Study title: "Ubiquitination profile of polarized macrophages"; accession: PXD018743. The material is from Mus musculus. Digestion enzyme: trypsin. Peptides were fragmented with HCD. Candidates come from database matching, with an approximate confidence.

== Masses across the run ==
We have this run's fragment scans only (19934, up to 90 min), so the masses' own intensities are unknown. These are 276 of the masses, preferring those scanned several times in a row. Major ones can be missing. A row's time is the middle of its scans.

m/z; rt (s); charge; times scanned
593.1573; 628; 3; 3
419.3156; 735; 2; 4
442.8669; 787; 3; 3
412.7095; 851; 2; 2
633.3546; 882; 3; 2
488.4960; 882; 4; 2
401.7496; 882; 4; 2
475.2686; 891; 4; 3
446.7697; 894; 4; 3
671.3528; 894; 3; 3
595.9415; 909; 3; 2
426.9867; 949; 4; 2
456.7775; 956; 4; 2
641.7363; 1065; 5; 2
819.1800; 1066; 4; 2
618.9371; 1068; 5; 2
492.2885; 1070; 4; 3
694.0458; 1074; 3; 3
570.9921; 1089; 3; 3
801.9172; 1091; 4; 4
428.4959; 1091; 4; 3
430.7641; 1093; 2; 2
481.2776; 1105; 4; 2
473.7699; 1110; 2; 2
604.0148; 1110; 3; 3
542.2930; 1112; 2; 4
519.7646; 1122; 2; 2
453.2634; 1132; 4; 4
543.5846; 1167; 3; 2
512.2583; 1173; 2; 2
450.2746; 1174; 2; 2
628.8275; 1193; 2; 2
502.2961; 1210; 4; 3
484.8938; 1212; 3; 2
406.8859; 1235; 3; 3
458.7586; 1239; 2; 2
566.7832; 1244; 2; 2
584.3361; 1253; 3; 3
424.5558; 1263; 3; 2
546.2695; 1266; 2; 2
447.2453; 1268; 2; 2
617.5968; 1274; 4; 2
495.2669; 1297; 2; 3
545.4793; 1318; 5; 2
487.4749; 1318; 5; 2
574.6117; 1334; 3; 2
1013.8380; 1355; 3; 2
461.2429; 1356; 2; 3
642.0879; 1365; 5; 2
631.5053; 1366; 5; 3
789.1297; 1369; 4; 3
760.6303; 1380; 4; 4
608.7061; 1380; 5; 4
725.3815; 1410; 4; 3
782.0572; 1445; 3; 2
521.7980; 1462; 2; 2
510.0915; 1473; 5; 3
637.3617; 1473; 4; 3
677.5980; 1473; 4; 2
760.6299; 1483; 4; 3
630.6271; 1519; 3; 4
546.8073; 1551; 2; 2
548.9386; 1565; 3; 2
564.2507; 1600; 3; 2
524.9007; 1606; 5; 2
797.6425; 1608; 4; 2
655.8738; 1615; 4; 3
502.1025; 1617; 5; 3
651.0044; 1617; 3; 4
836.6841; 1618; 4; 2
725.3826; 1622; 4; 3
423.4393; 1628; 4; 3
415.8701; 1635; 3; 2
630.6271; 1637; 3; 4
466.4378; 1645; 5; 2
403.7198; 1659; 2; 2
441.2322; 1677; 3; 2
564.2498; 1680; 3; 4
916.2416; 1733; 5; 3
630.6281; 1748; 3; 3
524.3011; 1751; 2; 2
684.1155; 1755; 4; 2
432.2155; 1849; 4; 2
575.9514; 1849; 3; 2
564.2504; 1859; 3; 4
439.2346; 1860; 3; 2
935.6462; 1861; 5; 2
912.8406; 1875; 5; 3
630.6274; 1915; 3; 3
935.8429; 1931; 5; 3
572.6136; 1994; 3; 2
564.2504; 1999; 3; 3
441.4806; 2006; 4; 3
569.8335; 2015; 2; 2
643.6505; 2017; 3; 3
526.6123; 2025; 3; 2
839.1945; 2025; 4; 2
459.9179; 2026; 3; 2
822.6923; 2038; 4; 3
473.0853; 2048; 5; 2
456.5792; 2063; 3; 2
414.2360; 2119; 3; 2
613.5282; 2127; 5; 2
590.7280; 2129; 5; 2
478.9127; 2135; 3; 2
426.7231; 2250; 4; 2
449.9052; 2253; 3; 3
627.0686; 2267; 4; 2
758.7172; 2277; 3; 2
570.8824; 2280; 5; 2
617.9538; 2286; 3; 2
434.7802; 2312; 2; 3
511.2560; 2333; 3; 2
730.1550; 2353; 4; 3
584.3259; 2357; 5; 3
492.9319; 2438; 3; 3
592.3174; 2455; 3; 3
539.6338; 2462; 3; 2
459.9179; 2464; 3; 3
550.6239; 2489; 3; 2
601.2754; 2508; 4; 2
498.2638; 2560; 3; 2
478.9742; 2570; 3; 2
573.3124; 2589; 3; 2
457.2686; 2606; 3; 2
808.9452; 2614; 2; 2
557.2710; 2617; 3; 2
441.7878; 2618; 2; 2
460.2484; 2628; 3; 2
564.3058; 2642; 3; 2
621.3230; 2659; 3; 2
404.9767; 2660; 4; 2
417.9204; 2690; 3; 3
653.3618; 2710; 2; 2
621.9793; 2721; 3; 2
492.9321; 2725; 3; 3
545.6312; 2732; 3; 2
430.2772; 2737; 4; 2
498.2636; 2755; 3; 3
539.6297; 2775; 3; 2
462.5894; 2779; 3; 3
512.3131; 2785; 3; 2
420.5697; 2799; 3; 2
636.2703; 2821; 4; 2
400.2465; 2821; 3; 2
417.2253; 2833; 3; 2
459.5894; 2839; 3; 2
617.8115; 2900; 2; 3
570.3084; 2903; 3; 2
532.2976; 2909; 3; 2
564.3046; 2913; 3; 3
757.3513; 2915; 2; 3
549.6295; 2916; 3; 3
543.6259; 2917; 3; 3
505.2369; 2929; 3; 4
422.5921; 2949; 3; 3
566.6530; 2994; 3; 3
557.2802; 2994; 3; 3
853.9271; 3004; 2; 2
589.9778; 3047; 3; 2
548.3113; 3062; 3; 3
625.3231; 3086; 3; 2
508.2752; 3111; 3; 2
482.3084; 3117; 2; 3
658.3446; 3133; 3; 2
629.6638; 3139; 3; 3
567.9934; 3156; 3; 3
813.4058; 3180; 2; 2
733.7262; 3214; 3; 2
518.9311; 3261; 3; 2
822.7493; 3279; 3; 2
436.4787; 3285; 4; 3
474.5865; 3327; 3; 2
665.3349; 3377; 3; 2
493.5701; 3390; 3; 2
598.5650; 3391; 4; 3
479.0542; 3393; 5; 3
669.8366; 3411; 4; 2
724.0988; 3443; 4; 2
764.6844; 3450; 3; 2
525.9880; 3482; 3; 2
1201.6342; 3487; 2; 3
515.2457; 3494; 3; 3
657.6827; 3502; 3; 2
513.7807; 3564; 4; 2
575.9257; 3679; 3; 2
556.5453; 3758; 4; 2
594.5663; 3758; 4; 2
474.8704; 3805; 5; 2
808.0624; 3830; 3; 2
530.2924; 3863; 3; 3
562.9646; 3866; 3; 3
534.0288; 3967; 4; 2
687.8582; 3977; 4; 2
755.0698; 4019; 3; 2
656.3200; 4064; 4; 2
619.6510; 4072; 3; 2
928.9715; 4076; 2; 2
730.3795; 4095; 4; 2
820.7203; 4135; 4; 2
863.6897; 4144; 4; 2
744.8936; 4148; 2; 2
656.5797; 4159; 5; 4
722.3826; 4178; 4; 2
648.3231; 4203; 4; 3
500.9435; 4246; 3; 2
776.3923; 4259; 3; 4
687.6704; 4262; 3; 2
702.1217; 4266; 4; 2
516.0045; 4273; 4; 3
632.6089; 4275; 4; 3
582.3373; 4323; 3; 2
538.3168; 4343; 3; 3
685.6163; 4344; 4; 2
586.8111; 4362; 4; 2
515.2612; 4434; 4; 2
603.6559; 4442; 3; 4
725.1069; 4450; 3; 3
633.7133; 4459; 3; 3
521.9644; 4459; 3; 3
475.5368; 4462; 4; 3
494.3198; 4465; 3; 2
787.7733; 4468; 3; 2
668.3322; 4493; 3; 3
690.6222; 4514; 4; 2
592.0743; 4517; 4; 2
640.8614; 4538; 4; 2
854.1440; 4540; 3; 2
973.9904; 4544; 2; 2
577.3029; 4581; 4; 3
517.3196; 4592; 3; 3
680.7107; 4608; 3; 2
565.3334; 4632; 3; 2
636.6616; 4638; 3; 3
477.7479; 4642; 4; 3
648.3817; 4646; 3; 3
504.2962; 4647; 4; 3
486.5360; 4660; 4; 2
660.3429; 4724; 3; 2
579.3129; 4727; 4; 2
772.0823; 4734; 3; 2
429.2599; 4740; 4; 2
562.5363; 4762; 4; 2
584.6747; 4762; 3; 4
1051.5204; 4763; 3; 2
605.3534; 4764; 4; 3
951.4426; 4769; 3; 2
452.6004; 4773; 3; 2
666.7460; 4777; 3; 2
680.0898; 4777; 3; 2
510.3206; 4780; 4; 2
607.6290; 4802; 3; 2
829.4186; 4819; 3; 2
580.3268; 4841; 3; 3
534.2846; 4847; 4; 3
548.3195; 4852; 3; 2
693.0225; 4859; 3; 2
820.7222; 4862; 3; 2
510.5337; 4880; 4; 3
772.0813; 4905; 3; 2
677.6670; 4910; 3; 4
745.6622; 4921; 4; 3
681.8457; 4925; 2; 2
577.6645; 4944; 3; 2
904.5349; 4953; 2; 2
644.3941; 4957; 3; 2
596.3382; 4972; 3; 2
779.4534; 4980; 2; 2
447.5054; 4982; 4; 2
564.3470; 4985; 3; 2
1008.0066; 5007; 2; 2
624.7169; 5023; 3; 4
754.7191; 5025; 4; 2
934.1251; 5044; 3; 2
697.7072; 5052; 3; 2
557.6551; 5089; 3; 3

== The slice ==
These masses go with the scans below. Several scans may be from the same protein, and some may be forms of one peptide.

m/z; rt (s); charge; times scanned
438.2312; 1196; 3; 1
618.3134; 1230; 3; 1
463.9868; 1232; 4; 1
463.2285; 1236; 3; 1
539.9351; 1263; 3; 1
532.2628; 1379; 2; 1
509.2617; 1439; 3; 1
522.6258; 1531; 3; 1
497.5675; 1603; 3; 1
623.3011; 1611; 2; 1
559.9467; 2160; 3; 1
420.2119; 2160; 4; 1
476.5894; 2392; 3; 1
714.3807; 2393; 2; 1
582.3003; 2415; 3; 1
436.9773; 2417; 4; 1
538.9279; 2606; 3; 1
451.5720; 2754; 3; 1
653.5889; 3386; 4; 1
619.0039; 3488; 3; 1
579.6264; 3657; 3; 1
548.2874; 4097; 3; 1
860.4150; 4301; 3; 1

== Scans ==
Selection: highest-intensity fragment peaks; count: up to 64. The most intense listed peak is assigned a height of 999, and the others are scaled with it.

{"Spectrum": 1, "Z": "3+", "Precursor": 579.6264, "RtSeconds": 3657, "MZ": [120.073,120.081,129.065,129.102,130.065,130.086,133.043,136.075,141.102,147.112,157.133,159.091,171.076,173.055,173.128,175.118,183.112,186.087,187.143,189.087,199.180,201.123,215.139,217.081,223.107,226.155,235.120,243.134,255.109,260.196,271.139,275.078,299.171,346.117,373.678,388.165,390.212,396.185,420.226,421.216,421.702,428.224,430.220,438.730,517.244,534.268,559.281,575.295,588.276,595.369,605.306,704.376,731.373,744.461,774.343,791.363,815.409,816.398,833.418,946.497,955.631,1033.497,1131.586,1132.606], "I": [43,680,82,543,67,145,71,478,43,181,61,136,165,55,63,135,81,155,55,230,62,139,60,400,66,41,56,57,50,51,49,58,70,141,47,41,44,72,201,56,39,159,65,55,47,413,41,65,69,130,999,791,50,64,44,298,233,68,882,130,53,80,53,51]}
Fragment ions:
* 147.11 = y1 +K
* 260.20 = y2 +L
* 420.23 = y3 +C[Carbamidomethyl]
* 534.27 = y4 +N
* 605.31 = y5 +A
* 704.38 = y6 +V
* 833.42 = y7 +Q[Deamidated]
* 946.50 = y8 +L
* 1131.59 = y10 +NA
* 217.08 = b2 +TD
* 791.36 = b6
* 396.19 = b6^2+
* 1033.50 = b8 +LQ[Deamidated]
* 517.24 = b8^2+
* 129.10 = y1-H2O
* 130.09 = y1-NH3
* 816.40 = y7-NH3
* 588.28 = b4-H2O
* 774.34 = b6-NH3
* 189.09 = a2
* 186.09 = int. NA
* 215.14 = int. LQ[Deamidated]-CO
* 243.13 = int. LQ[Deamidated]
* 275.08 = int. NC[Carbamidomethyl]
* 299.17 = int. NAL
* 346.12 = int. ANC[Carbamidomethyl]
* 388.17 = int. NC[Carbamidomethyl]L
* 390.21 = int. FK[GG]
* 428.22 = int. K[GG]NA
* 575.30 = int. FK[GG]NA
* 120.08 = imm F
* 133.04 = imm C(cam)
Possible sequences:
- TDFK[GG]NALQ[Deamidated]VANC[Carbamidomethyl]LK - 0.90
Protein: Interferon-induced very large GTPase 1 (Gvin1, Q80SU7)

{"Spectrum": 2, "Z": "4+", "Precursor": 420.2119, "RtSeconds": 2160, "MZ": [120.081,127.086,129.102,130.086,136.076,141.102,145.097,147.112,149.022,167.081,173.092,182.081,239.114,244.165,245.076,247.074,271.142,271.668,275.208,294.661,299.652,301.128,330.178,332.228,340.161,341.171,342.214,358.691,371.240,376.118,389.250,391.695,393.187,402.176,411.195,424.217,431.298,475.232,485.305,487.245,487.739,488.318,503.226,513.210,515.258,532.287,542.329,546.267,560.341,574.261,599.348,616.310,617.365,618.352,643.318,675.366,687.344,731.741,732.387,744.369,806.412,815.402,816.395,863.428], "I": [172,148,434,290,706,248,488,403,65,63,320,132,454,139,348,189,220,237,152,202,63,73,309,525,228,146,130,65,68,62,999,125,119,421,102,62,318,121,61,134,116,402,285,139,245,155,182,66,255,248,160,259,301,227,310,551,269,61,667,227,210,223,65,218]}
Fragment ions:
* 147.11 = y1 +K
* 389.25 = y2 +K[GG]
* 488.32 = y3 +V
* 617.37 = y4 +E
* 732.39 = y5 +D
* 863.43 = y6 +M
* 173.09 = b2 +AT
* 411.20 = b4 +TH
* 574.26 = b5 +Y
* 687.34 = b6 +L
* 815.40 = b7 +Q
* 129.10 = y1-H2O
* 130.09 = y1-NH3
* 371.24 = y2-H2O
* 599.35 = y4-H2O
* 487.25 = y7-H2O^2+
* 744.37 = y11-H2O^2+
* 393.19 = b4-H2O
* 145.10 = a2
* 546.27 = a5
* 239.11 = int. TH
* 245.08 = int. DE
* 247.07 = int. MD
* 301.13 = int. HY
* 340.16 = int. TTH
* 342.21 = int. VK[GG]
* 376.12 = int. MDE
* 402.18 = int. THY
* 503.23 = int. TTHY
* 515.26 = int. THYL
* 136.08 = imm Y
Possible sequences:
- ATTHYLQMDEVK[GG]K - 0.99
Protein: Interferon-induced very large GTPase 1 (Gvin1, Q80SU7)

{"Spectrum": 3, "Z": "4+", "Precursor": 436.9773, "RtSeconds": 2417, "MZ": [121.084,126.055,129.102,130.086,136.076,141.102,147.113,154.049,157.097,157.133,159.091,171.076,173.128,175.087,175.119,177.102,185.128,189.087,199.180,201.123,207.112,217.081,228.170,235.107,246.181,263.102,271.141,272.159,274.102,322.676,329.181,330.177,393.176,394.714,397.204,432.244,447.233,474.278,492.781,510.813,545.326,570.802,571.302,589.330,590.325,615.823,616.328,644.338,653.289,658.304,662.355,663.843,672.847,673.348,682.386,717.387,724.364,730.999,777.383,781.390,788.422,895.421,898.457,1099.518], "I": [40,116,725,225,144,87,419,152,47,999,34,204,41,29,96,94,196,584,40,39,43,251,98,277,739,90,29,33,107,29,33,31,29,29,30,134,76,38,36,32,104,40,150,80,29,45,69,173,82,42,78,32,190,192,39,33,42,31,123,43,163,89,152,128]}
Fragment ions:
* 147.11 = y1 +K
* 246.18 = y2 +V
* 432.24 = y4 +AD
* 545.33 = y5 +L
* 682.39 = y6 +H
* 898.46 = y8 +SE
* 570.80 = y9^2+ +K[GG]
* 644.34 = y10^2+ +F
* 672.85 = y11^2+ +G
* 185.13 = b2 +AI
* 272.16 = b3 +S
* 129.10 = y1-H2O
* 130.09 = y1-NH3
* 228.17 = y2-H2O
* 663.84 = y11-H2O^2+
* 157.13 = a2
* 173.13 = int. IS-CO
* 189.09 = int. SE-CO
* 201.12 = int. IS
* 217.08 = int. SE
* 274.10 = int. SEG
* 330.18 = int. K[GG]S
* 447.23 = int. GFK[GG]
* 673.35 = y11^2+ M+1
Possible sequences:
- AISEGFK[GG]SEHLADVK - 0.99
Protein: Interferon-induced very large GTPase 1 (Gvin1, Q80SU7)

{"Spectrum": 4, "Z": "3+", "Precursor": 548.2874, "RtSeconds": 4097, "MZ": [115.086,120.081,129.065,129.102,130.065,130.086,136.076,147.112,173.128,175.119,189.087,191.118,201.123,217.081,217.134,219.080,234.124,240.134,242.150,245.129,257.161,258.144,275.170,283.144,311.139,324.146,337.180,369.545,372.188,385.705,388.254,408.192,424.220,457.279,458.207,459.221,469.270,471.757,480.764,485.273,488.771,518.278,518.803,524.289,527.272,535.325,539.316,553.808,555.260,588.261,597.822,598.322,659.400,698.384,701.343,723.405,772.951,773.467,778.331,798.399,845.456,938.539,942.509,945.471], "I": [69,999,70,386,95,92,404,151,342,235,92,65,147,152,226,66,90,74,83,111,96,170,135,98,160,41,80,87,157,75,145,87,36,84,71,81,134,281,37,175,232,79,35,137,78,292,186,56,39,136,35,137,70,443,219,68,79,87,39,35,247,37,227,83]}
Fragment ions:
* 147.11 = y1 +K
* 275.17 = y2 +Q
* 388.25 = y3 +L
* 535.33 = y4 +F
* 698.38 = y5 +Y
* 845.46 = y6 +F
* 942.51 = y7 +P
* 471.76 = y7^2+
* 217.08 = b2 +SE
* 459.22 = b3 +K[GG]
* 588.26 = b4 +E
* 701.34 = b5 +L
* 798.40 = b6 +P
* 945.47 = b7 +F
* 129.10 = y1-H2O
* 130.09 = y1-NH3
* 257.16 = y2-H2O
* 258.14 = y2-NH3
* 189.09 = a2
* 217.13 = int. PF-CO
* 242.15 = int. LQ
* 245.13 = int. PF
* 283.14 = int. FY-CO
* 311.14 = int. FY
* 372.19 = int. EK[GG]
* 408.19 = int. PFY
* 424.22 = int. YFL
* 458.21 = int. FYF
* 485.27 = int. K[GG]EL
* 555.26 = int. PFYF
* 120.08 = imm F
* 136.08 = imm Y
Possible sequences:
- SEK[GG]ELPFYFLQK - 0.99
Protein: Interferon-induced very large GTPase 1 (Gvin1, Q80SU7)

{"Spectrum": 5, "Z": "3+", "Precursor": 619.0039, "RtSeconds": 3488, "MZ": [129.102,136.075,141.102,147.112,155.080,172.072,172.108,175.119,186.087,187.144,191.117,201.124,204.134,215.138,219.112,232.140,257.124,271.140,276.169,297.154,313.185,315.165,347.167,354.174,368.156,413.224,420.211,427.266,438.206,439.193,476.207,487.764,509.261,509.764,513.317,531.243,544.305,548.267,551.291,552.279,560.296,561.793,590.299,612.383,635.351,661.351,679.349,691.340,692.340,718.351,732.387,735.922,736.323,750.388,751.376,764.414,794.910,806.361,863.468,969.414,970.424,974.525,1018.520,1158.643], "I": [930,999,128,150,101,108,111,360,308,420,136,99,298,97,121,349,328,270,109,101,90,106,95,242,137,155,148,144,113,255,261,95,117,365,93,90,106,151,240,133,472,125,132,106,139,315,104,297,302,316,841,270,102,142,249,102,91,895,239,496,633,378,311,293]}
Fragment ions:
* 147.11 = y1 +K
* 204.13 = y2 +G
* 420.21 = y4 +SE
* 548.27 = y5 +Q
* 661.35 = y6 +L
* 732.39 = y7 +A
* 974.53 = y8 +K[GG]
* 487.76 = y8^2+
* 544.31 = y9^2+ +L
* 1158.64 = y10 +A
* 735.92 = y13^2+ +ALQ
* 257.12 = b3 +QAG
* 129.10 = y1-H2O
* 315.17 = y3-H2O
* 531.24 = y5-NH3
* 635.35 = y11-NH3^2+
* 368.16 = b4-NH3
* 438.21 = b5-H2O
* 439.19 = b5-NH3
* 551.29 = b6-H2O
* 552.28 = b6-NH3
* 679.35 = b7-H2O
* 750.39 = b8-H2O
* 751.38 = b8-NH3
* 863.47 = b9-H2O
* 172.11 = a2
* 313.19 = int. QAL
* 427.27 = int. ALK[GG]
Possible sequences:
- QAGQALQALK[GG]ALQSEGK - 0.99
Protein: Interferon-induced very large GTPase 1 (Gvin1, Q80SU7)

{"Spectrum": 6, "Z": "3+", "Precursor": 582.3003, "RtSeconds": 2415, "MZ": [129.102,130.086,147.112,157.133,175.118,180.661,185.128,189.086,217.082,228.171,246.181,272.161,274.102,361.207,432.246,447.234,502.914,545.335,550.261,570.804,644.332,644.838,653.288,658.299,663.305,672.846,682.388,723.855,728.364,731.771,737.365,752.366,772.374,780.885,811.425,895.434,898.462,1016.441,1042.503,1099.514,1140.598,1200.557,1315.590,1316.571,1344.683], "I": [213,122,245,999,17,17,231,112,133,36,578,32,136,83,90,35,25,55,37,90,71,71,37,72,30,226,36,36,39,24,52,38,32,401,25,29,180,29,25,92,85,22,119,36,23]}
The same neutral mass as scan 3, at another charge and at about the same time. Recurring here: that scan's y2, y4, y5, y6, y8, y9^2+, y10^2+ and y11^2+.
Fragment ions:
* 147.11 = y1 +K
* 246.18 = y2 +V
* 361.21 = y3 +D
* 432.25 = y4 +A
* 545.34 = y5 +L
* 682.39 = y6 +H
* 811.43 = y7 +E
* 898.46 = y8 +S
* 1140.60 = y9 +K[GG]
* 570.80 = y9^2+
* 644.33 = y10^2+ +F
* 1344.68 = y11 +G
* 672.85 = y11^2+
* 737.37 = y12^2+ +E
* 780.89 = y13^2+ +S
* 185.13 = b2 +AI
* 272.16 = b3 +S
* 1200.56 = b10
* 129.10 = y1-H2O
* 130.09 = y1-NH3
* 228.17 = y2-H2O
* 728.36 = y12-H2O^2+
* 772.37 = y13-NH3^2+
* 157.13 = a2
* 189.09 = int. SE-CO
* 217.08 = int. SE
* 274.10 = int. SEG
* 447.23 = int. GFK[GG]
* 644.84 = y10^2+ M+1
Possible sequences:
- AISEGFK[GG]SEHLADVK - 0.99
Protein: Interferon-induced very large GTPase 1 (Gvin1, Q80SU7)

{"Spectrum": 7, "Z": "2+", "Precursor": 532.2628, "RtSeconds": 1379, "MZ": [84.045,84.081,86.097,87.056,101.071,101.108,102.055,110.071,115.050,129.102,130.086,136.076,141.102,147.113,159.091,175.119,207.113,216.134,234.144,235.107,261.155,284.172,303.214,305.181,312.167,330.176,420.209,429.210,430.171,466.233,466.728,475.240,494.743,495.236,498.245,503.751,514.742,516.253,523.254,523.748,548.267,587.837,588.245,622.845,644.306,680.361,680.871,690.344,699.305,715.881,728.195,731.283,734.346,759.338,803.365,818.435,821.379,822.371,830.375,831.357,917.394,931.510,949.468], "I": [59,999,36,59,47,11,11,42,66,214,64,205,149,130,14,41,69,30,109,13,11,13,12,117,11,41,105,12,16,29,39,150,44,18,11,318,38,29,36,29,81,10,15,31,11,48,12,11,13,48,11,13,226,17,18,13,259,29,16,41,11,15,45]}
Fragment ions:
* 147.11 = y1 +K
* 234.14 = y2 +S
* 305.18 = y3 +A
* 420.21 = y4 +D
* 548.27 = y5 +Q
* 734.35 = y6 +W
* 821.38 = y7 +S
* 330.18 = b2 +K[GG]S
* 516.25 = b3 +W
* 644.31 = b4 +Q
* 759.34 = b5 +D
* 830.38 = b6 +A
* 129.10 = y1-H2O
* 130.09 = y1-NH3
* 216.13 = y2-H2O
* 803.37 = y7-H2O
* 312.17 = b2-H2O
* 498.25 = b3-H2O
* 523.25 = parent-H2O^2+
* 523.75 = parent-NH3^2+
* 430.17 = int. WQD
* 84.05 = imm Q-NH3
* 84.08 = imm K-NH3
* 101.07 = imm Q
* 101.11 = imm K
* 159.09 = imm W
Possible sequences:
- K[GG]SWQDASK - 0.99
Protein: Interferon-induced very large GTPase 1 (Gvin1, Q80SU7)

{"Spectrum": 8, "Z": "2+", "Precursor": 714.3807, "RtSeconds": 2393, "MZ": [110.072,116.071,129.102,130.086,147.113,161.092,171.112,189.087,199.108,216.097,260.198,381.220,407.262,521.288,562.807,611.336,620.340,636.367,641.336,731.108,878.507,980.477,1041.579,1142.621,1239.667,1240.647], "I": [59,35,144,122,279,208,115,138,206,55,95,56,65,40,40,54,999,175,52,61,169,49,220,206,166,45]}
Fragment ions:
* 147.11 = y1 +K
* 260.20 = y2 +I
* 407.26 = y3 +F
* 636.37 = y5 +TQ
* 878.51 = y6 +K[GG]
* 1041.58 = y7 +Y
* 521.29 = y7^2+
* 1142.62 = y8 +T
* 1239.67 = y9 +P
* 620.34 = y9^2+
* 189.09 = b2 +TS
* 641.34 = b10^2+
* 129.10 = y1-H2O
* 130.09 = y1-NH3
* 562.81 = y8-H2O^2+
* 611.34 = y9-H2O^2+
* 161.09 = a2
* 171.11 = int. PT-CO
* 199.11 = int. PT
Possible sequences:
- TSPTYK[GG]TQFIK - 0.99
Protein: Interferon-induced very large GTPase 1 (Gvin1, Q80SU7)

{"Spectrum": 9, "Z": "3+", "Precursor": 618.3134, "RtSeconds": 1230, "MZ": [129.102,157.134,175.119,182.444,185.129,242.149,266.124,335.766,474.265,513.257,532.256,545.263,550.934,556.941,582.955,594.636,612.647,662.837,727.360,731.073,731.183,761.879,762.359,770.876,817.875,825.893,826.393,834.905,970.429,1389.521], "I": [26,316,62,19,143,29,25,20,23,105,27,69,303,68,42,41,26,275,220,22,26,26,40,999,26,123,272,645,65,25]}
Fragment ions:
* 175.12 = y1 +R
* 474.27 = y4 +EAV
* 513.26 = y8^2+
* 662.84 = y10^2+ +GK[GG]
* 727.36 = y11^2+ +E
* 770.88 = y12^2+ +S
* 834.91 = y13^2+ +Q
* 556.94 = y13^3+
* 594.64 = y14^3+ +L
* 185.13 = b2 +AL
* 762.36 = y12-NH3^2+
* 825.89 = y13-H2O^2+
* 826.39 = y13-NH3^2+
* 157.13 = a2
* 242.15 = int. LQ
Possible sequences:
- ALQSEGK[GG]HREEEAVR - 0.99
Protein: Interferon-induced very large GTPase 1 (Gvin1, Q80SU7)

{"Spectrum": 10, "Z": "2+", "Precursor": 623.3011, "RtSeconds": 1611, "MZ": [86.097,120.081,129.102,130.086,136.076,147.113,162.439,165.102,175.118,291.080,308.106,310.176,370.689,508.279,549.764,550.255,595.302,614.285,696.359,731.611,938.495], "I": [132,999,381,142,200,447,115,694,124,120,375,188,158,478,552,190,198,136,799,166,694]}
Fragment ions:
* 147.11 = y1 +K
* 310.18 = y2 +Y
* 508.28 = y4 +PT
* 595.30 = y5 +S
* 696.36 = y6 +T
* 938.50 = y7 +K[GG]
* 549.76 = y8^2+ +C[Carbamidomethyl]
* 308.11 = b2 +FC[Carbamidomethyl]
* 550.26 = b3 +K[GG]
* 129.10 = y1-H2O
* 130.09 = y1-NH3
* 614.29 = parent-H2O^2+
* 120.08 = imm F
* 136.08 = imm Y
Possible sequences:
- FC[Carbamidomethyl]K[GG]TSPTYK - 0.99
Protein: Interferon-induced very large GTPase 1 (Gvin1, Q80SU7)

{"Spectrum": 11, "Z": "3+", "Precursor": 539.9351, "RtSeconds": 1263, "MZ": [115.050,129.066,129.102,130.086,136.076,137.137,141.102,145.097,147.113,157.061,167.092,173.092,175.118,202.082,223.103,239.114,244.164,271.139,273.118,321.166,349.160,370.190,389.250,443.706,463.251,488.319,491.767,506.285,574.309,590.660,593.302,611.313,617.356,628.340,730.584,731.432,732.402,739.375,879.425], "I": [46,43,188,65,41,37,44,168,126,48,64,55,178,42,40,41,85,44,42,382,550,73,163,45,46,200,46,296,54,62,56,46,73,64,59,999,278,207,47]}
Fragment ions:
* 147.11 = y1 +K
* 389.25 = y2 +K[GG]
* 488.32 = y3 +V
* 617.36 = y4 +E
* 879.43 = y6 +M[Oxidation]D
* 173.09 = b2 +AT
* 611.31 = b6
* 739.38 = b7 +Q
* 370.19 = b7^2+
* 443.71 = b8^2+ +M[Oxidation]
* 129.10 = y1-H2O
* 130.09 = y1-NH3
* 593.30 = b6-H2O
* 145.10 = a2
Possible sequences:
- ATTHSLQM[Oxidation]DEVK[GG]K - 0.99
Protein: a variant or close relative of Interferon-induced very large GTPase 1 (Gvin1, Q80SU7)

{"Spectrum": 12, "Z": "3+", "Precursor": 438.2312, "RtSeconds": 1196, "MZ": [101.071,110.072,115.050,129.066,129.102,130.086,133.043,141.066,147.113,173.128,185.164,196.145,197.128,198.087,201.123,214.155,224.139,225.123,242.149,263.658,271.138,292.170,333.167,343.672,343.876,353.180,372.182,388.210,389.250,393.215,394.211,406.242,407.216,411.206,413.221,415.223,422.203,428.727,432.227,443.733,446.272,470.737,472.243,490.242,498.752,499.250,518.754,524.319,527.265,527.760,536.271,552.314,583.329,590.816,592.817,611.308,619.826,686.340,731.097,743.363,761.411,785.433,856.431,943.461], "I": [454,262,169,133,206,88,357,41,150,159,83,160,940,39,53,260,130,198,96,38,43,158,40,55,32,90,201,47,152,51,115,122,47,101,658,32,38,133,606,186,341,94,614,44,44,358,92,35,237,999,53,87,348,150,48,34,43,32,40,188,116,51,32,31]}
Fragment ions:
* 147.11 = y1 +K
* 389.25 = y2 +K[GG]
* 446.27 = y3 +G
* 583.33 = y4 +H
* 292.17 = y4^2+
* 743.36 = y5 +C[Carbamidomethyl]
* 372.18 = y5^2+
* 428.73 = y6^2+ +L
* 472.24 = y7^2+ +S
* 536.27 = y8^2+ +Q
* 592.82 = y9^2+ +L
* 242.15 = b2 +QL
* 129.10 = y1-H2O
* 130.09 = y1-NH3
* 527.27 = y8-H2O^2+
* 527.76 = y8-NH3^2+
* 224.14 = b2-H2O
* 225.12 = b2-NH3
* 353.18 = b3-NH3
* 552.31 = b5-H2O
* 101.07 = a1
* 214.16 = a2
* 432.23 = parent-H2O^3+
* 173.13 = int. SL-CO
* 201.12 = int. SL
* 110.07 = imm H
* 133.04 = imm C(cam)
Possible sequences:
- QLQSLC[Carbamidomethyl]HGK[GG]K - 0.99
Protein: Interferon-induced very large GTPase 1 (Gvin1, Q80SU7)

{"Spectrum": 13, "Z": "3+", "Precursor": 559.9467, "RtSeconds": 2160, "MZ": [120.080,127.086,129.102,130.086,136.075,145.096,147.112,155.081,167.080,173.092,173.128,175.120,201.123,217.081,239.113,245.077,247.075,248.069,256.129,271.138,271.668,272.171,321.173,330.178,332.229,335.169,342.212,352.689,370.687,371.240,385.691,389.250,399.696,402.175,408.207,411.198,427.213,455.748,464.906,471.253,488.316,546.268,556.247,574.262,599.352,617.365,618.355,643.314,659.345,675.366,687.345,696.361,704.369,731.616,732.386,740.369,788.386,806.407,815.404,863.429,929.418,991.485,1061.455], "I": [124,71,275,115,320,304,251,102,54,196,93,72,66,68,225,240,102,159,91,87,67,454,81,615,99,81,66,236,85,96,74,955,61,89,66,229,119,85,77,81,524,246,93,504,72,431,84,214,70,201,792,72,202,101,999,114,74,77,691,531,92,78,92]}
Same neutral mass as scan 2, in a different charge state and at about the same time. Recurring here: scan 2's b6, b7, y1, y2, y3, y4, y5 and y6.
Fragment ions:
* 147.11 = y1 +K
* 389.25 = y2 +K[GG]
* 488.32 = y3 +V
* 617.37 = y4 +E
* 732.39 = y5 +D
* 863.43 = y6 +M
* 991.49 = y7 +Q
* 173.09 = b2 +AT
* 411.20 = b4 +TH
* 574.26 = b5 +Y
* 687.35 = b6 +L
* 815.40 = b7 +Q
* 408.21 = b7^2+
* 129.10 = y1-H2O
* 130.09 = y1-NH3
* 371.24 = y2-H2O
* 599.35 = y4-H2O
* 155.08 = b2-H2O
* 256.13 = b3-H2O
* 556.25 = b5-H2O
* 335.17 = b6-H2O^2+
* 399.70 = b7-NH3^2+
* 929.42 = b8-NH3
* 145.10 = a2
* 546.27 = a5
* 659.35 = a6
* 217.08 = int. DE-CO
* 239.11 = int. TH
* 245.08 = int. DE
* 247.08 = int. MD
* 342.21 = int. VK[GG]
* 402.18 = int. THY
* 471.25 = int. EVK[GG]
* 136.08 = imm Y
Possible sequences:
- ATTHYLQMDEVK[GG]K - 0.99
Protein: Interferon-induced very large GTPase 1 (Gvin1, Q80SU7)

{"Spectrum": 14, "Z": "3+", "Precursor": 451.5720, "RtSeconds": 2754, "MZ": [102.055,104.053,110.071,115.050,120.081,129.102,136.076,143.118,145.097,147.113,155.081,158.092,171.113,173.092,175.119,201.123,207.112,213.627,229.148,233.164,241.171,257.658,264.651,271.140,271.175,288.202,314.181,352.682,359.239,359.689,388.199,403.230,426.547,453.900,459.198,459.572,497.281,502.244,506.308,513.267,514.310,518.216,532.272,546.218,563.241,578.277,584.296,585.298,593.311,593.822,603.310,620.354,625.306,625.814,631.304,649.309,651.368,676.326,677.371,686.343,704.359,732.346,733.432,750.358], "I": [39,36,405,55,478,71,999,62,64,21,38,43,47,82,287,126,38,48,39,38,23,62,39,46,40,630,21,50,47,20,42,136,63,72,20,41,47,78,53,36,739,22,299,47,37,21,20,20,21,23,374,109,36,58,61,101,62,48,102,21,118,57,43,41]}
Fragment ions:
* 175.12 = y1 +R
* 514.31 = y3 +PK[GG]
* 257.66 = y3^2+
* 677.37 = y4 +Y
* 171.11 = b2 +LG
* 513.27 = b5 +LDN
* 676.33 = b6 +Y
* 158.09 = y1-NH3
* 497.28 = y3-NH3
* 143.12 = a2
* 136.08 = imm Y
Possible sequences:
- LGLDNYYPK[GG]R - 0.35
Protein: Interferon-induced very large GTPase 1 (Gvin1, Q80SU7), if the peptide is right

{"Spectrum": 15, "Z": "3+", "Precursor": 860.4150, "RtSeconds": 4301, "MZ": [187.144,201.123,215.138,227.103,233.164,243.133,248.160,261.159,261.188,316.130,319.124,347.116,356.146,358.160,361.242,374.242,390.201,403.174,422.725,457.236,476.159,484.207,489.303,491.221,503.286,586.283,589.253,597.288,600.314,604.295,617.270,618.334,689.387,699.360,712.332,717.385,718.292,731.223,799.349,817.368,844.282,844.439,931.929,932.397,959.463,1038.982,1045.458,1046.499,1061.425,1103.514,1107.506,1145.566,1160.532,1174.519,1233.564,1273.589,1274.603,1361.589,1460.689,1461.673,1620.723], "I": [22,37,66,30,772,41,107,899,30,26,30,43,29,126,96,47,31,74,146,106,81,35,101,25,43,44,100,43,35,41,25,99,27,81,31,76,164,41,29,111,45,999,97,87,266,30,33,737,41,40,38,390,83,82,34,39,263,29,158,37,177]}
Fragment ions:
* 248.16 = y2 +TK
* 361.24 = y3 +L
* 489.30 = y4 +Q
* 844.44 = y7 +PEE
* 422.73 = y7^2+
* 959.46 = y8 +D
* 1046.50 = y9 +S
* 1145.57 = y10 +V
* 1274.60 = y11 +E
* 1460.69 = y12 +W
* 1620.72 = y13 +C[Carbamidomethyl]
* 931.93 = y14^2+ +K[GG]
* 1038.98 = y16^2+ +DV
* 1103.51 = y17^2+ +E
* 1233.56 = y19^2+ +FI
* 261.16 = b2 +LF
* 374.24 = b3 +I
* 503.29 = b4 +E
* 717.39 = b6 +DV
* 699.36 = b6-H2O
* 233.16 = a2
* 689.39 = a6
* 187.14 = int. LT-CO
* 215.14 = int. LT
* 227.10 = int. PE
* 243.13 = int. IE
* 316.13 = int. WE
* 319.12 = int. C[Carbamidomethyl]W-CO
* 347.12 = int. C[Carbamidomethyl]W
* 356.15 = int. PEE
* 358.16 = int. IED
* 390.20 = int. FIE
* 403.17 = int. K[GG]C[Carbamidomethyl]
* 476.16 = int. C[Carbamidomethyl]WE
* 484.21 = int. PEEQ
* 586.28 = int. EDVK[GG]
* 589.25 = int. K[GG]C[Carbamidomethyl]W
* 597.29 = int. PEEQL
* 617.27 = int. DVK[GG]C[Carbamidomethyl]
* 718.29 = int. K[GG]C[Carbamidomethyl]WE
Possible sequences:
- LFIEDVK[GG]C[Carbamidomethyl]WEVSDPEEQLTK - 0.99
Protein: Interferon-induced very large GTPase 1 (Gvin1, Q80SU7)

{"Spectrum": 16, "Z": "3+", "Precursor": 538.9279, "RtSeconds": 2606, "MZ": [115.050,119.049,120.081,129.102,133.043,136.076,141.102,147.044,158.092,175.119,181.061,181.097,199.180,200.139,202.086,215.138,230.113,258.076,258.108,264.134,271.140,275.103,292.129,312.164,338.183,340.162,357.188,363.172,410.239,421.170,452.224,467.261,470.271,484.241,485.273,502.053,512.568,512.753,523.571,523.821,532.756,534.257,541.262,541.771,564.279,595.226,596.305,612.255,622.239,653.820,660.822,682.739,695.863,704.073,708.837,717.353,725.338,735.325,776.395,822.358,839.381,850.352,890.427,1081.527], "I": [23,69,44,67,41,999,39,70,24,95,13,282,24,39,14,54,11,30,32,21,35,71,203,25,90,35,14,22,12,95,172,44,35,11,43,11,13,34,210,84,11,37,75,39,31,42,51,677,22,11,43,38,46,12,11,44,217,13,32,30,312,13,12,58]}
Fragment ions:
* 175.12 = y1 +R
* 338.18 = y2 +Y
* 452.22 = y3 +N
* 612.26 = y4 +C[Carbamidomethyl]
* 725.34 = y5 +I
* 363.17 = y5^2+
* 839.38 = y6 +N
* 1081.53 = y7 +K[GG]
* 541.26 = y7^2+
* 292.13 = b2 +YQ
* 421.17 = b3 +E
* 534.26 = b4 +L
* 776.40 = b5 +K[GG]
* 890.43 = b6 +N
* 158.09 = y1-NH3
* 595.23 = y4-NH3
* 822.36 = y6-NH3
* 532.76 = y7-NH3^2+
* 653.82 = y9-NH3^2+
* 717.35 = y10-H2O^2+
* 275.10 = b2-NH3
* 264.13 = a2
* 230.11 = int. QE-CO
* 258.11 = int. QE
* 357.19 = int. K[GG]N
* 467.26 = int. ELK[GG]-H2O
* 470.27 = int. LK[GG]N
* 485.27 = int. ELK[GG]
* 133.04 = imm C(cam)
* 136.08 = imm Y
Possible sequences:
- YQELK[GG]NIC[Carbamidomethyl]NYR - 0.99
Protein: Interferon-induced very large GTPase 1 (Gvin1, Q80SU7)

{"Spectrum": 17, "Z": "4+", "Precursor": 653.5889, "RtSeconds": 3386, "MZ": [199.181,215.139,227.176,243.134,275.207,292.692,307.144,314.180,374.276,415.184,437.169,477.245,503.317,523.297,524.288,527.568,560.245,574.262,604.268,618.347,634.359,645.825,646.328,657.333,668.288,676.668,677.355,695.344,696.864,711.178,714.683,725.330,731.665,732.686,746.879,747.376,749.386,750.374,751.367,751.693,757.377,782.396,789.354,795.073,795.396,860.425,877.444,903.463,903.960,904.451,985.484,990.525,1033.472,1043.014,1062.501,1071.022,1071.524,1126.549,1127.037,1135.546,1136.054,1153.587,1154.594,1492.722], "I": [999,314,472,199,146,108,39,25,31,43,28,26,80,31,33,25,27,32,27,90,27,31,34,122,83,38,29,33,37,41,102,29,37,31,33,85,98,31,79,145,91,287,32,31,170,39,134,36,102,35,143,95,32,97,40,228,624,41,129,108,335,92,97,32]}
Fragment ions:
* 275.21 = y2 +KK
* 374.28 = y3 +V
* 503.32 = y4 +E
* 618.35 = y5 +D
* 749.39 = y6 +M
* 877.44 = y7 +Q
* 990.53 = y8 +L
* 1153.59 = y9 +Y
* 645.83 = y10^2+ +H
* 746.88 = y12^2+ +TT
* 782.40 = y13^2+ +A
* 903.46 = y14^2+ +K[GG]
* 695.34 = y16^3+ +DY
* 1071.02 = y17^2+ +G
* 1135.55 = y18^2+ +E
* 227.18 = b2 +LL
* 860.43 = y7-NH3
* 1062.50 = y17-NH3^2+
* 1126.55 = y18-H2O^2+
* 1127.04 = y18-NH3^2+
* 199.18 = a2
* 215.14 = int. IE-CO
* 243.13 = int. IE
* 314.18 = int. K[GG]A
* 415.18 = int. IEGD
* 477.25 = int. YK[GG]A
* 646.33 = y10^2+ M+1
* 747.38 = y12^2+ M+1
* 903.96 = y14^2+ M+1
* 1071.52 = y17^2+ M+1
* 1136.05 = y18^2+ M+1
* 1154.59 = y9 M+1
Possible sequences:
- LLIEGDYK[GG]ATTHYLQMDEVKK at M+2 - 0.99
Protein: Interferon-induced very large GTPase 1 (Gvin1, Q80SU7)

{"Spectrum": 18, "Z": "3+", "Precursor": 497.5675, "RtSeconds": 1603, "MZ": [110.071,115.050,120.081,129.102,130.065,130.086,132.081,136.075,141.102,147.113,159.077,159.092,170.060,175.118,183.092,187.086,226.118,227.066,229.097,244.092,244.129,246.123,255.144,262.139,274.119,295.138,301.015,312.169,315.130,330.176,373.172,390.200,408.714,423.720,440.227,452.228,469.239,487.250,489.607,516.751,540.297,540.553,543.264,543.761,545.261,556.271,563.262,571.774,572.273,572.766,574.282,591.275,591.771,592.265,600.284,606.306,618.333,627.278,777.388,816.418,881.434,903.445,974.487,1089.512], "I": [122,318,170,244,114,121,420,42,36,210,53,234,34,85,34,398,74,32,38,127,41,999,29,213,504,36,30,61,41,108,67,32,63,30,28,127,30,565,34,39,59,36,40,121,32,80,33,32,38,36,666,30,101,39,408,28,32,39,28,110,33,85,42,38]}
Fragment ions:
* 147.11 = y1 +K
* 262.14 = y2 +D
* 390.20 = y3 +Q
* 487.25 = y4 +P
* 244.13 = y4^2+
* 574.28 = y5 +S
* 816.42 = y6 +K[GG]
* 408.71 = y6^2+
* 903.45 = y7 +S
* 452.23 = y7^2+
* 974.49 = y8 +A
* 1089.51 = y9 +D
* 545.26 = y9^2+
* 274.12 = b2 +SW
* 129.10 = y1-H2O
* 130.09 = y1-NH3
* 373.17 = y3-NH3
* 187.09 = y3-NH3^2+
* 469.24 = y4-H2O
* 556.27 = y5-H2O
* 600.28 = y10-H2O^2+
* 246.12 = a2
* 159.08 = int. AS
* 226.12 = int. PQ
* 244.09 = int. QD
* 315.13 = int. QDA
* 330.18 = int. SK[GG]
* 159.09 = imm W
Possible sequences:
- SWQDASK[GG]SPQDK - 0.99
Protein: Interferon-induced very large GTPase 1 (Gvin1, Q80SU7)

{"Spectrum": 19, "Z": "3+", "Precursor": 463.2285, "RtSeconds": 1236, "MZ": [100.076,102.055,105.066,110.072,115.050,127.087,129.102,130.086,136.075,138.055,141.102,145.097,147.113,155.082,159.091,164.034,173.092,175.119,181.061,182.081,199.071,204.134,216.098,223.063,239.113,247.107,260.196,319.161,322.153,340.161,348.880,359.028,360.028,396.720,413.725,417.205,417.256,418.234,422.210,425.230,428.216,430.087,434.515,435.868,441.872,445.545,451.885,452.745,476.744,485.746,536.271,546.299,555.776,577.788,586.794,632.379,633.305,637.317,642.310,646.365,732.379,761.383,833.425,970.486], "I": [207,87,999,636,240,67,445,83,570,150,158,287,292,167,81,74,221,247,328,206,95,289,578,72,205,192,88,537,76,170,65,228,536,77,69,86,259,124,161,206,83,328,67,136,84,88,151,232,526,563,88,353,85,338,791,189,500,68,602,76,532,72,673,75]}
Fragment ions:
* 175.12 = y1 +R
* 417.26 = y2 +K[GG]
* 546.30 = y3 +E
* 732.38 = y4 +W
* 833.43 = y5 +T
* 970.49 = y6 +H
* 485.75 = y6^2+
* 536.27 = y7^2+ +T
* 586.79 = y8^2+ +T
* 216.10 = b2 +SQ
* 476.74 = y6-H2O^2+
* 577.79 = y8-H2O^2+
* 642.31 = y9-NH3^2+
* 199.07 = b2-NH3
* 322.15 = int. TTH-H2O
* 340.16 = int. TTH
* 102.06 = imm E
* 110.07 = imm H
* 159.09 = imm W
Possible sequences:
- SQTTHTWEK[GG]R - 0.99
Protein: Interferon-induced very large GTPase 1 (Gvin1, Q80SU7)

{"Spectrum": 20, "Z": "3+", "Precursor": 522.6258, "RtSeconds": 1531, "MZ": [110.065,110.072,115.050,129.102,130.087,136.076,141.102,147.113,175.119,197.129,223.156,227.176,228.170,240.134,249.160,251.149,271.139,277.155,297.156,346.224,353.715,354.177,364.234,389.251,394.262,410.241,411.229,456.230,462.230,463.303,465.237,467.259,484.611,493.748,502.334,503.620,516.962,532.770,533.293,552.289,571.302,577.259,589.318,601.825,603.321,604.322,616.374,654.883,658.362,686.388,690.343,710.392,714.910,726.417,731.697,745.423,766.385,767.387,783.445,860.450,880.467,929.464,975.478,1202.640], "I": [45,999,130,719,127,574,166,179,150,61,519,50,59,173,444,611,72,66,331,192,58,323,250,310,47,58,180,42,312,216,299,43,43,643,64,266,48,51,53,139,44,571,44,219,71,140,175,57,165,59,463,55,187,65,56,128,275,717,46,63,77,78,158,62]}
Fragment ions:
* 147.11 = y1 +K
* 389.25 = y2 +K[GG]
* 502.33 = y3 +I
* 616.37 = y4 +N
* 745.42 = y5 +E
* 860.45 = y6 +D
* 975.48 = y7 +D
* 552.29 = y8^2+ +K
* 1202.64 = y9 +V
* 601.83 = y9^2+
* 658.36 = y10^2+ +I
* 714.91 = y11^2+ +L
* 251.15 = b2 +HL
* 364.23 = b3 +I
* 463.30 = b4 +V
* 353.72 = b6^2+ +KD
* 411.23 = b7^2+ +D
* 532.77 = b9^2+ +EN
* 589.32 = b10^2+ +I
* 710.39 = b11^2+ +K[GG]
* 129.10 = y1-H2O
* 130.09 = y1-NH3
* 346.22 = b3-H2O
* 223.16 = a2
* 110.07 = imm H
Possible sequences:
- HLIVKDDENIK[GG]K - 0.99
Protein: Interferon-induced very large GTPase 1 (Gvin1, Q80SU7)

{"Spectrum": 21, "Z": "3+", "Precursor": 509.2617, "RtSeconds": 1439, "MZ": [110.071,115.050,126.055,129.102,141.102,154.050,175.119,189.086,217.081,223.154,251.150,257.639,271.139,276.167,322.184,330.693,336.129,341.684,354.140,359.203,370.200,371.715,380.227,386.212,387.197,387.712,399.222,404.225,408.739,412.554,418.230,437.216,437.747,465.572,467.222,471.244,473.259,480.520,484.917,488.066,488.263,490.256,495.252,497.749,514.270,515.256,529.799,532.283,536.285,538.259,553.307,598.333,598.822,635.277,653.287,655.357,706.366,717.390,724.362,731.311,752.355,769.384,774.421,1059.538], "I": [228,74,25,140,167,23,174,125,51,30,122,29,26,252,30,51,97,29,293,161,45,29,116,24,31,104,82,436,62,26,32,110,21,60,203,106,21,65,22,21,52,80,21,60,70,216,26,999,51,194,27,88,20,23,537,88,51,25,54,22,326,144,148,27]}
Fragment ions:
* 175.12 = y1 +R
* 276.17 = y2 +T
* 404.23 = y3 +Q
* 532.28 = y4 +Q
* 774.42 = y5 +K[GG]
* 387.71 = y5^2+
* 1059.54 = y8 +ADV
* 655.36 = y10^2+ +HL
* 217.08 = b2 +SE
* 354.14 = b3 +H
* 467.22 = b4 +L
* 538.26 = b5 +A
* 653.29 = b6 +D
* 752.36 = b7 +V
* 497.75 = b8^2+ +K[GG]
* 386.21 = y3-H2O
* 387.20 = y3-NH3
* 514.27 = y4-H2O
* 515.26 = y4-NH3
* 257.64 = y4-H2O^2+
* 336.13 = b3-H2O
* 635.28 = b6-H2O
* 189.09 = a2
* 724.36 = a7
* 223.15 = int. HL-CO
* 251.15 = int. HL
* 322.18 = int. HLA
* 399.22 = int. LADV
* 437.22 = int. HLAD
* 598.33 = int. VK[GG]QQ
* 110.07 = imm H
Possible sequences:
- SEHLADVK[GG]QQTR - 0.99
Protein: Interferon-induced very large GTPase 1 (Gvin1, Q80SU7)

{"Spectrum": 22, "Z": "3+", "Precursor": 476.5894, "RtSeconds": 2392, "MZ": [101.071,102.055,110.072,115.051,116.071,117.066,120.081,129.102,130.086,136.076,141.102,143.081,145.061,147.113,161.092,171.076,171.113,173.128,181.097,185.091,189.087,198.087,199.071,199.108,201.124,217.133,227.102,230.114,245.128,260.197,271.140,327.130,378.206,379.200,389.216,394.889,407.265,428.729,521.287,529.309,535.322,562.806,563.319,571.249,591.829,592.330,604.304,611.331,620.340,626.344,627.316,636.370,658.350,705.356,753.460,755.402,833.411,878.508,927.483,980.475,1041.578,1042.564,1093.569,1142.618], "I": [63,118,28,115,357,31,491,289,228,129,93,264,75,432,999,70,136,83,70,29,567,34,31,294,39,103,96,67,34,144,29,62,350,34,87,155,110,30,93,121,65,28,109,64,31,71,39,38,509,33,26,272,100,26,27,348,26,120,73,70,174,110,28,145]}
Same neutral mass as scan 8, at another charge and at about the same time. The peaks in common include scan 8's y2, y3, y5, y6, y7, y7^2+, y8 and y9^2+.
Fragment ions:
* 147.11 = y1 +K
* 260.20 = y2 +I
* 407.27 = y3 +F
* 535.32 = y4 +Q
* 636.37 = y5 +T
* 878.51 = y6 +K[GG]
* 1041.58 = y7 +Y
* 521.29 = y7^2+
* 1142.62 = y8 +T
* 620.34 = y9^2+ +P
* 189.09 = b2 +TS
* 129.10 = y1-H2O
* 130.09 = y1-NH3
* 562.81 = y8-H2O^2+
* 611.33 = y9-H2O^2+
* 171.08 = b2-H2O
* 161.09 = a2
* 171.11 = int. PT-CO
* 181.10 = int. PT-H2O
* 185.09 = int. SP
* 199.11 = int. PT
* 230.11 = int. TQ
* 389.22 = int. QFI
* 705.36 = int. PTYK[GG]T
* 833.41 = int. PTYK[GG]TQ
* 101.07 = imm Q
* 120.08 = imm F
* 136.08 = imm Y
Possible sequences:
- TSPTYK[GG]TQFIK - 0.99
Protein: Interferon-induced very large GTPase 1 (Gvin1, Q80SU7)

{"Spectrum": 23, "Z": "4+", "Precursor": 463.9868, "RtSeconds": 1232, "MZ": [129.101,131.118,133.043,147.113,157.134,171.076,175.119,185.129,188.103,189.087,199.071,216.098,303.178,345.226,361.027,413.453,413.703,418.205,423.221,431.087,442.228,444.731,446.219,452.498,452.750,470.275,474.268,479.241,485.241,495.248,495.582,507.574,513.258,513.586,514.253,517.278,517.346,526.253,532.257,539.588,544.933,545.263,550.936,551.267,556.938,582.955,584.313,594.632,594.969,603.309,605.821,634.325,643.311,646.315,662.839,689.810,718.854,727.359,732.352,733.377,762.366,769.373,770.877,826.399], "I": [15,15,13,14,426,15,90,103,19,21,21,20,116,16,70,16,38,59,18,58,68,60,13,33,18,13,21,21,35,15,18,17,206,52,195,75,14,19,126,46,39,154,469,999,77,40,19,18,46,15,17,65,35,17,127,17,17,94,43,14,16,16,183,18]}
Same neutral mass as scan 9, in a different charge state and at about the same time. The peaks in common include that scan's y1, y4, y8^2+, y10^2+, y11^2+, y12^2+, y13^3+ and y14^3+.
Fragment ions:
* 175.12 = y1 +R
* 345.23 = y3 +AV
* 474.27 = y4 +E
* 603.31 = y5 +E
* 732.35 = y6 +E
* 444.73 = y7^2+ +R
* 513.26 = y8^2+ +H
* 634.33 = y9^2+ +K[GG]
* 423.22 = y9^3+
* 662.84 = y10^2+ +G
* 442.23 = y10^3+
* 727.36 = y11^2+ +E
* 485.24 = y11^3+
* 770.88 = y12^2+ +S
* 514.25 = y12^3+
* 556.94 = y13^3+ +Q
* 594.63 = y14^3+ +L
* 185.13 = b2 +AL
* 718.85 = y11-NH3^2+
* 762.37 = y12-NH3^2+
* 826.40 = y13-NH3^2+
* 157.13 = a2
Possible sequences:
- ALQSEGK[GG]HREEEAVR - 0.99
Protein: Interferon-induced very large GTPase 1 (Gvin1, Q80SU7)

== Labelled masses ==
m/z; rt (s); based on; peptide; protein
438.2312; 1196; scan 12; QLQSLC[Carbamidomethyl]HGK[GG]K; Gvin1
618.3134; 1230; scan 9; ALQSEGK[GG]HREEEAVR; Gvin1
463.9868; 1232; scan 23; ALQSEGK[GG]HREEEAVR; Gvin1
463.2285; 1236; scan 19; SQTTHTWEK[GG]R; Gvin1
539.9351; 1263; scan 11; ATTHSLQM[Oxidation]DEVK[GG]K; a variant or close relative of Gvin1
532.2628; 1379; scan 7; K[GG]SWQDASK; Gvin1
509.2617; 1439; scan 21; SEHLADVK[GG]QQTR; Gvin1
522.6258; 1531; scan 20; HLIVKDDENIK[GG]K; Gvin1
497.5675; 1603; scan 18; SWQDASK[GG]SPQDK; Gvin1
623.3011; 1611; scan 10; FC[Carbamidomethyl]K[GG]TSPTYK; Gvin1
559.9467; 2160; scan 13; ATTHYLQMDEVK[GG]K; Gvin1
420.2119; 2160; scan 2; ATTHYLQMDEVK[GG]K; Gvin1
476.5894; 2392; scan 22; TSPTYK[GG]TQFIK; Gvin1
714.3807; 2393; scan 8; TSPTYK[GG]TQFIK; Gvin1
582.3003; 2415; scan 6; AISEGFK[GG]SEHLADVK; Gvin1
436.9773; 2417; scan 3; AISEGFK[GG]SEHLADVK; Gvin1
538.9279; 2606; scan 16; YQELK[GG]NIC[Carbamidomethyl]NYR; Gvin1
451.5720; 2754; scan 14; LGLDNYYPK[GG]R (only a guess); Gvin1, if the peptide is right
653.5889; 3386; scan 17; LLIEGDYK[GG]ATTHYLQMDEVKK at M+2; Gvin1
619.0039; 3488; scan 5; QAGQALQALK[GG]ALQSEGK; Gvin1
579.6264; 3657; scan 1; TDFK[GG]NALQ[Deamidated]VANC[Carbamidomethyl]LK; Gvin1
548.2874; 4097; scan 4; SEK[GG]ELPFYFLQK; Gvin1
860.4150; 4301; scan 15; LFIEDVK[GG]C[Carbamidomethyl]WEVSDPEEQLTK; Gvin1

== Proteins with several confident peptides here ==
- Scans 1, 2, 3, 4, 5, 6, 7, 8, 9, 10, 11, 12, 13, 15, 16, 17, 18, 19, 20, 21, 22 and 23: 18 peptides of Interferon-induced very large GTPase 1 (Gvin1, Q80SU7) or of its close relatives. Scan 14 may belong here too.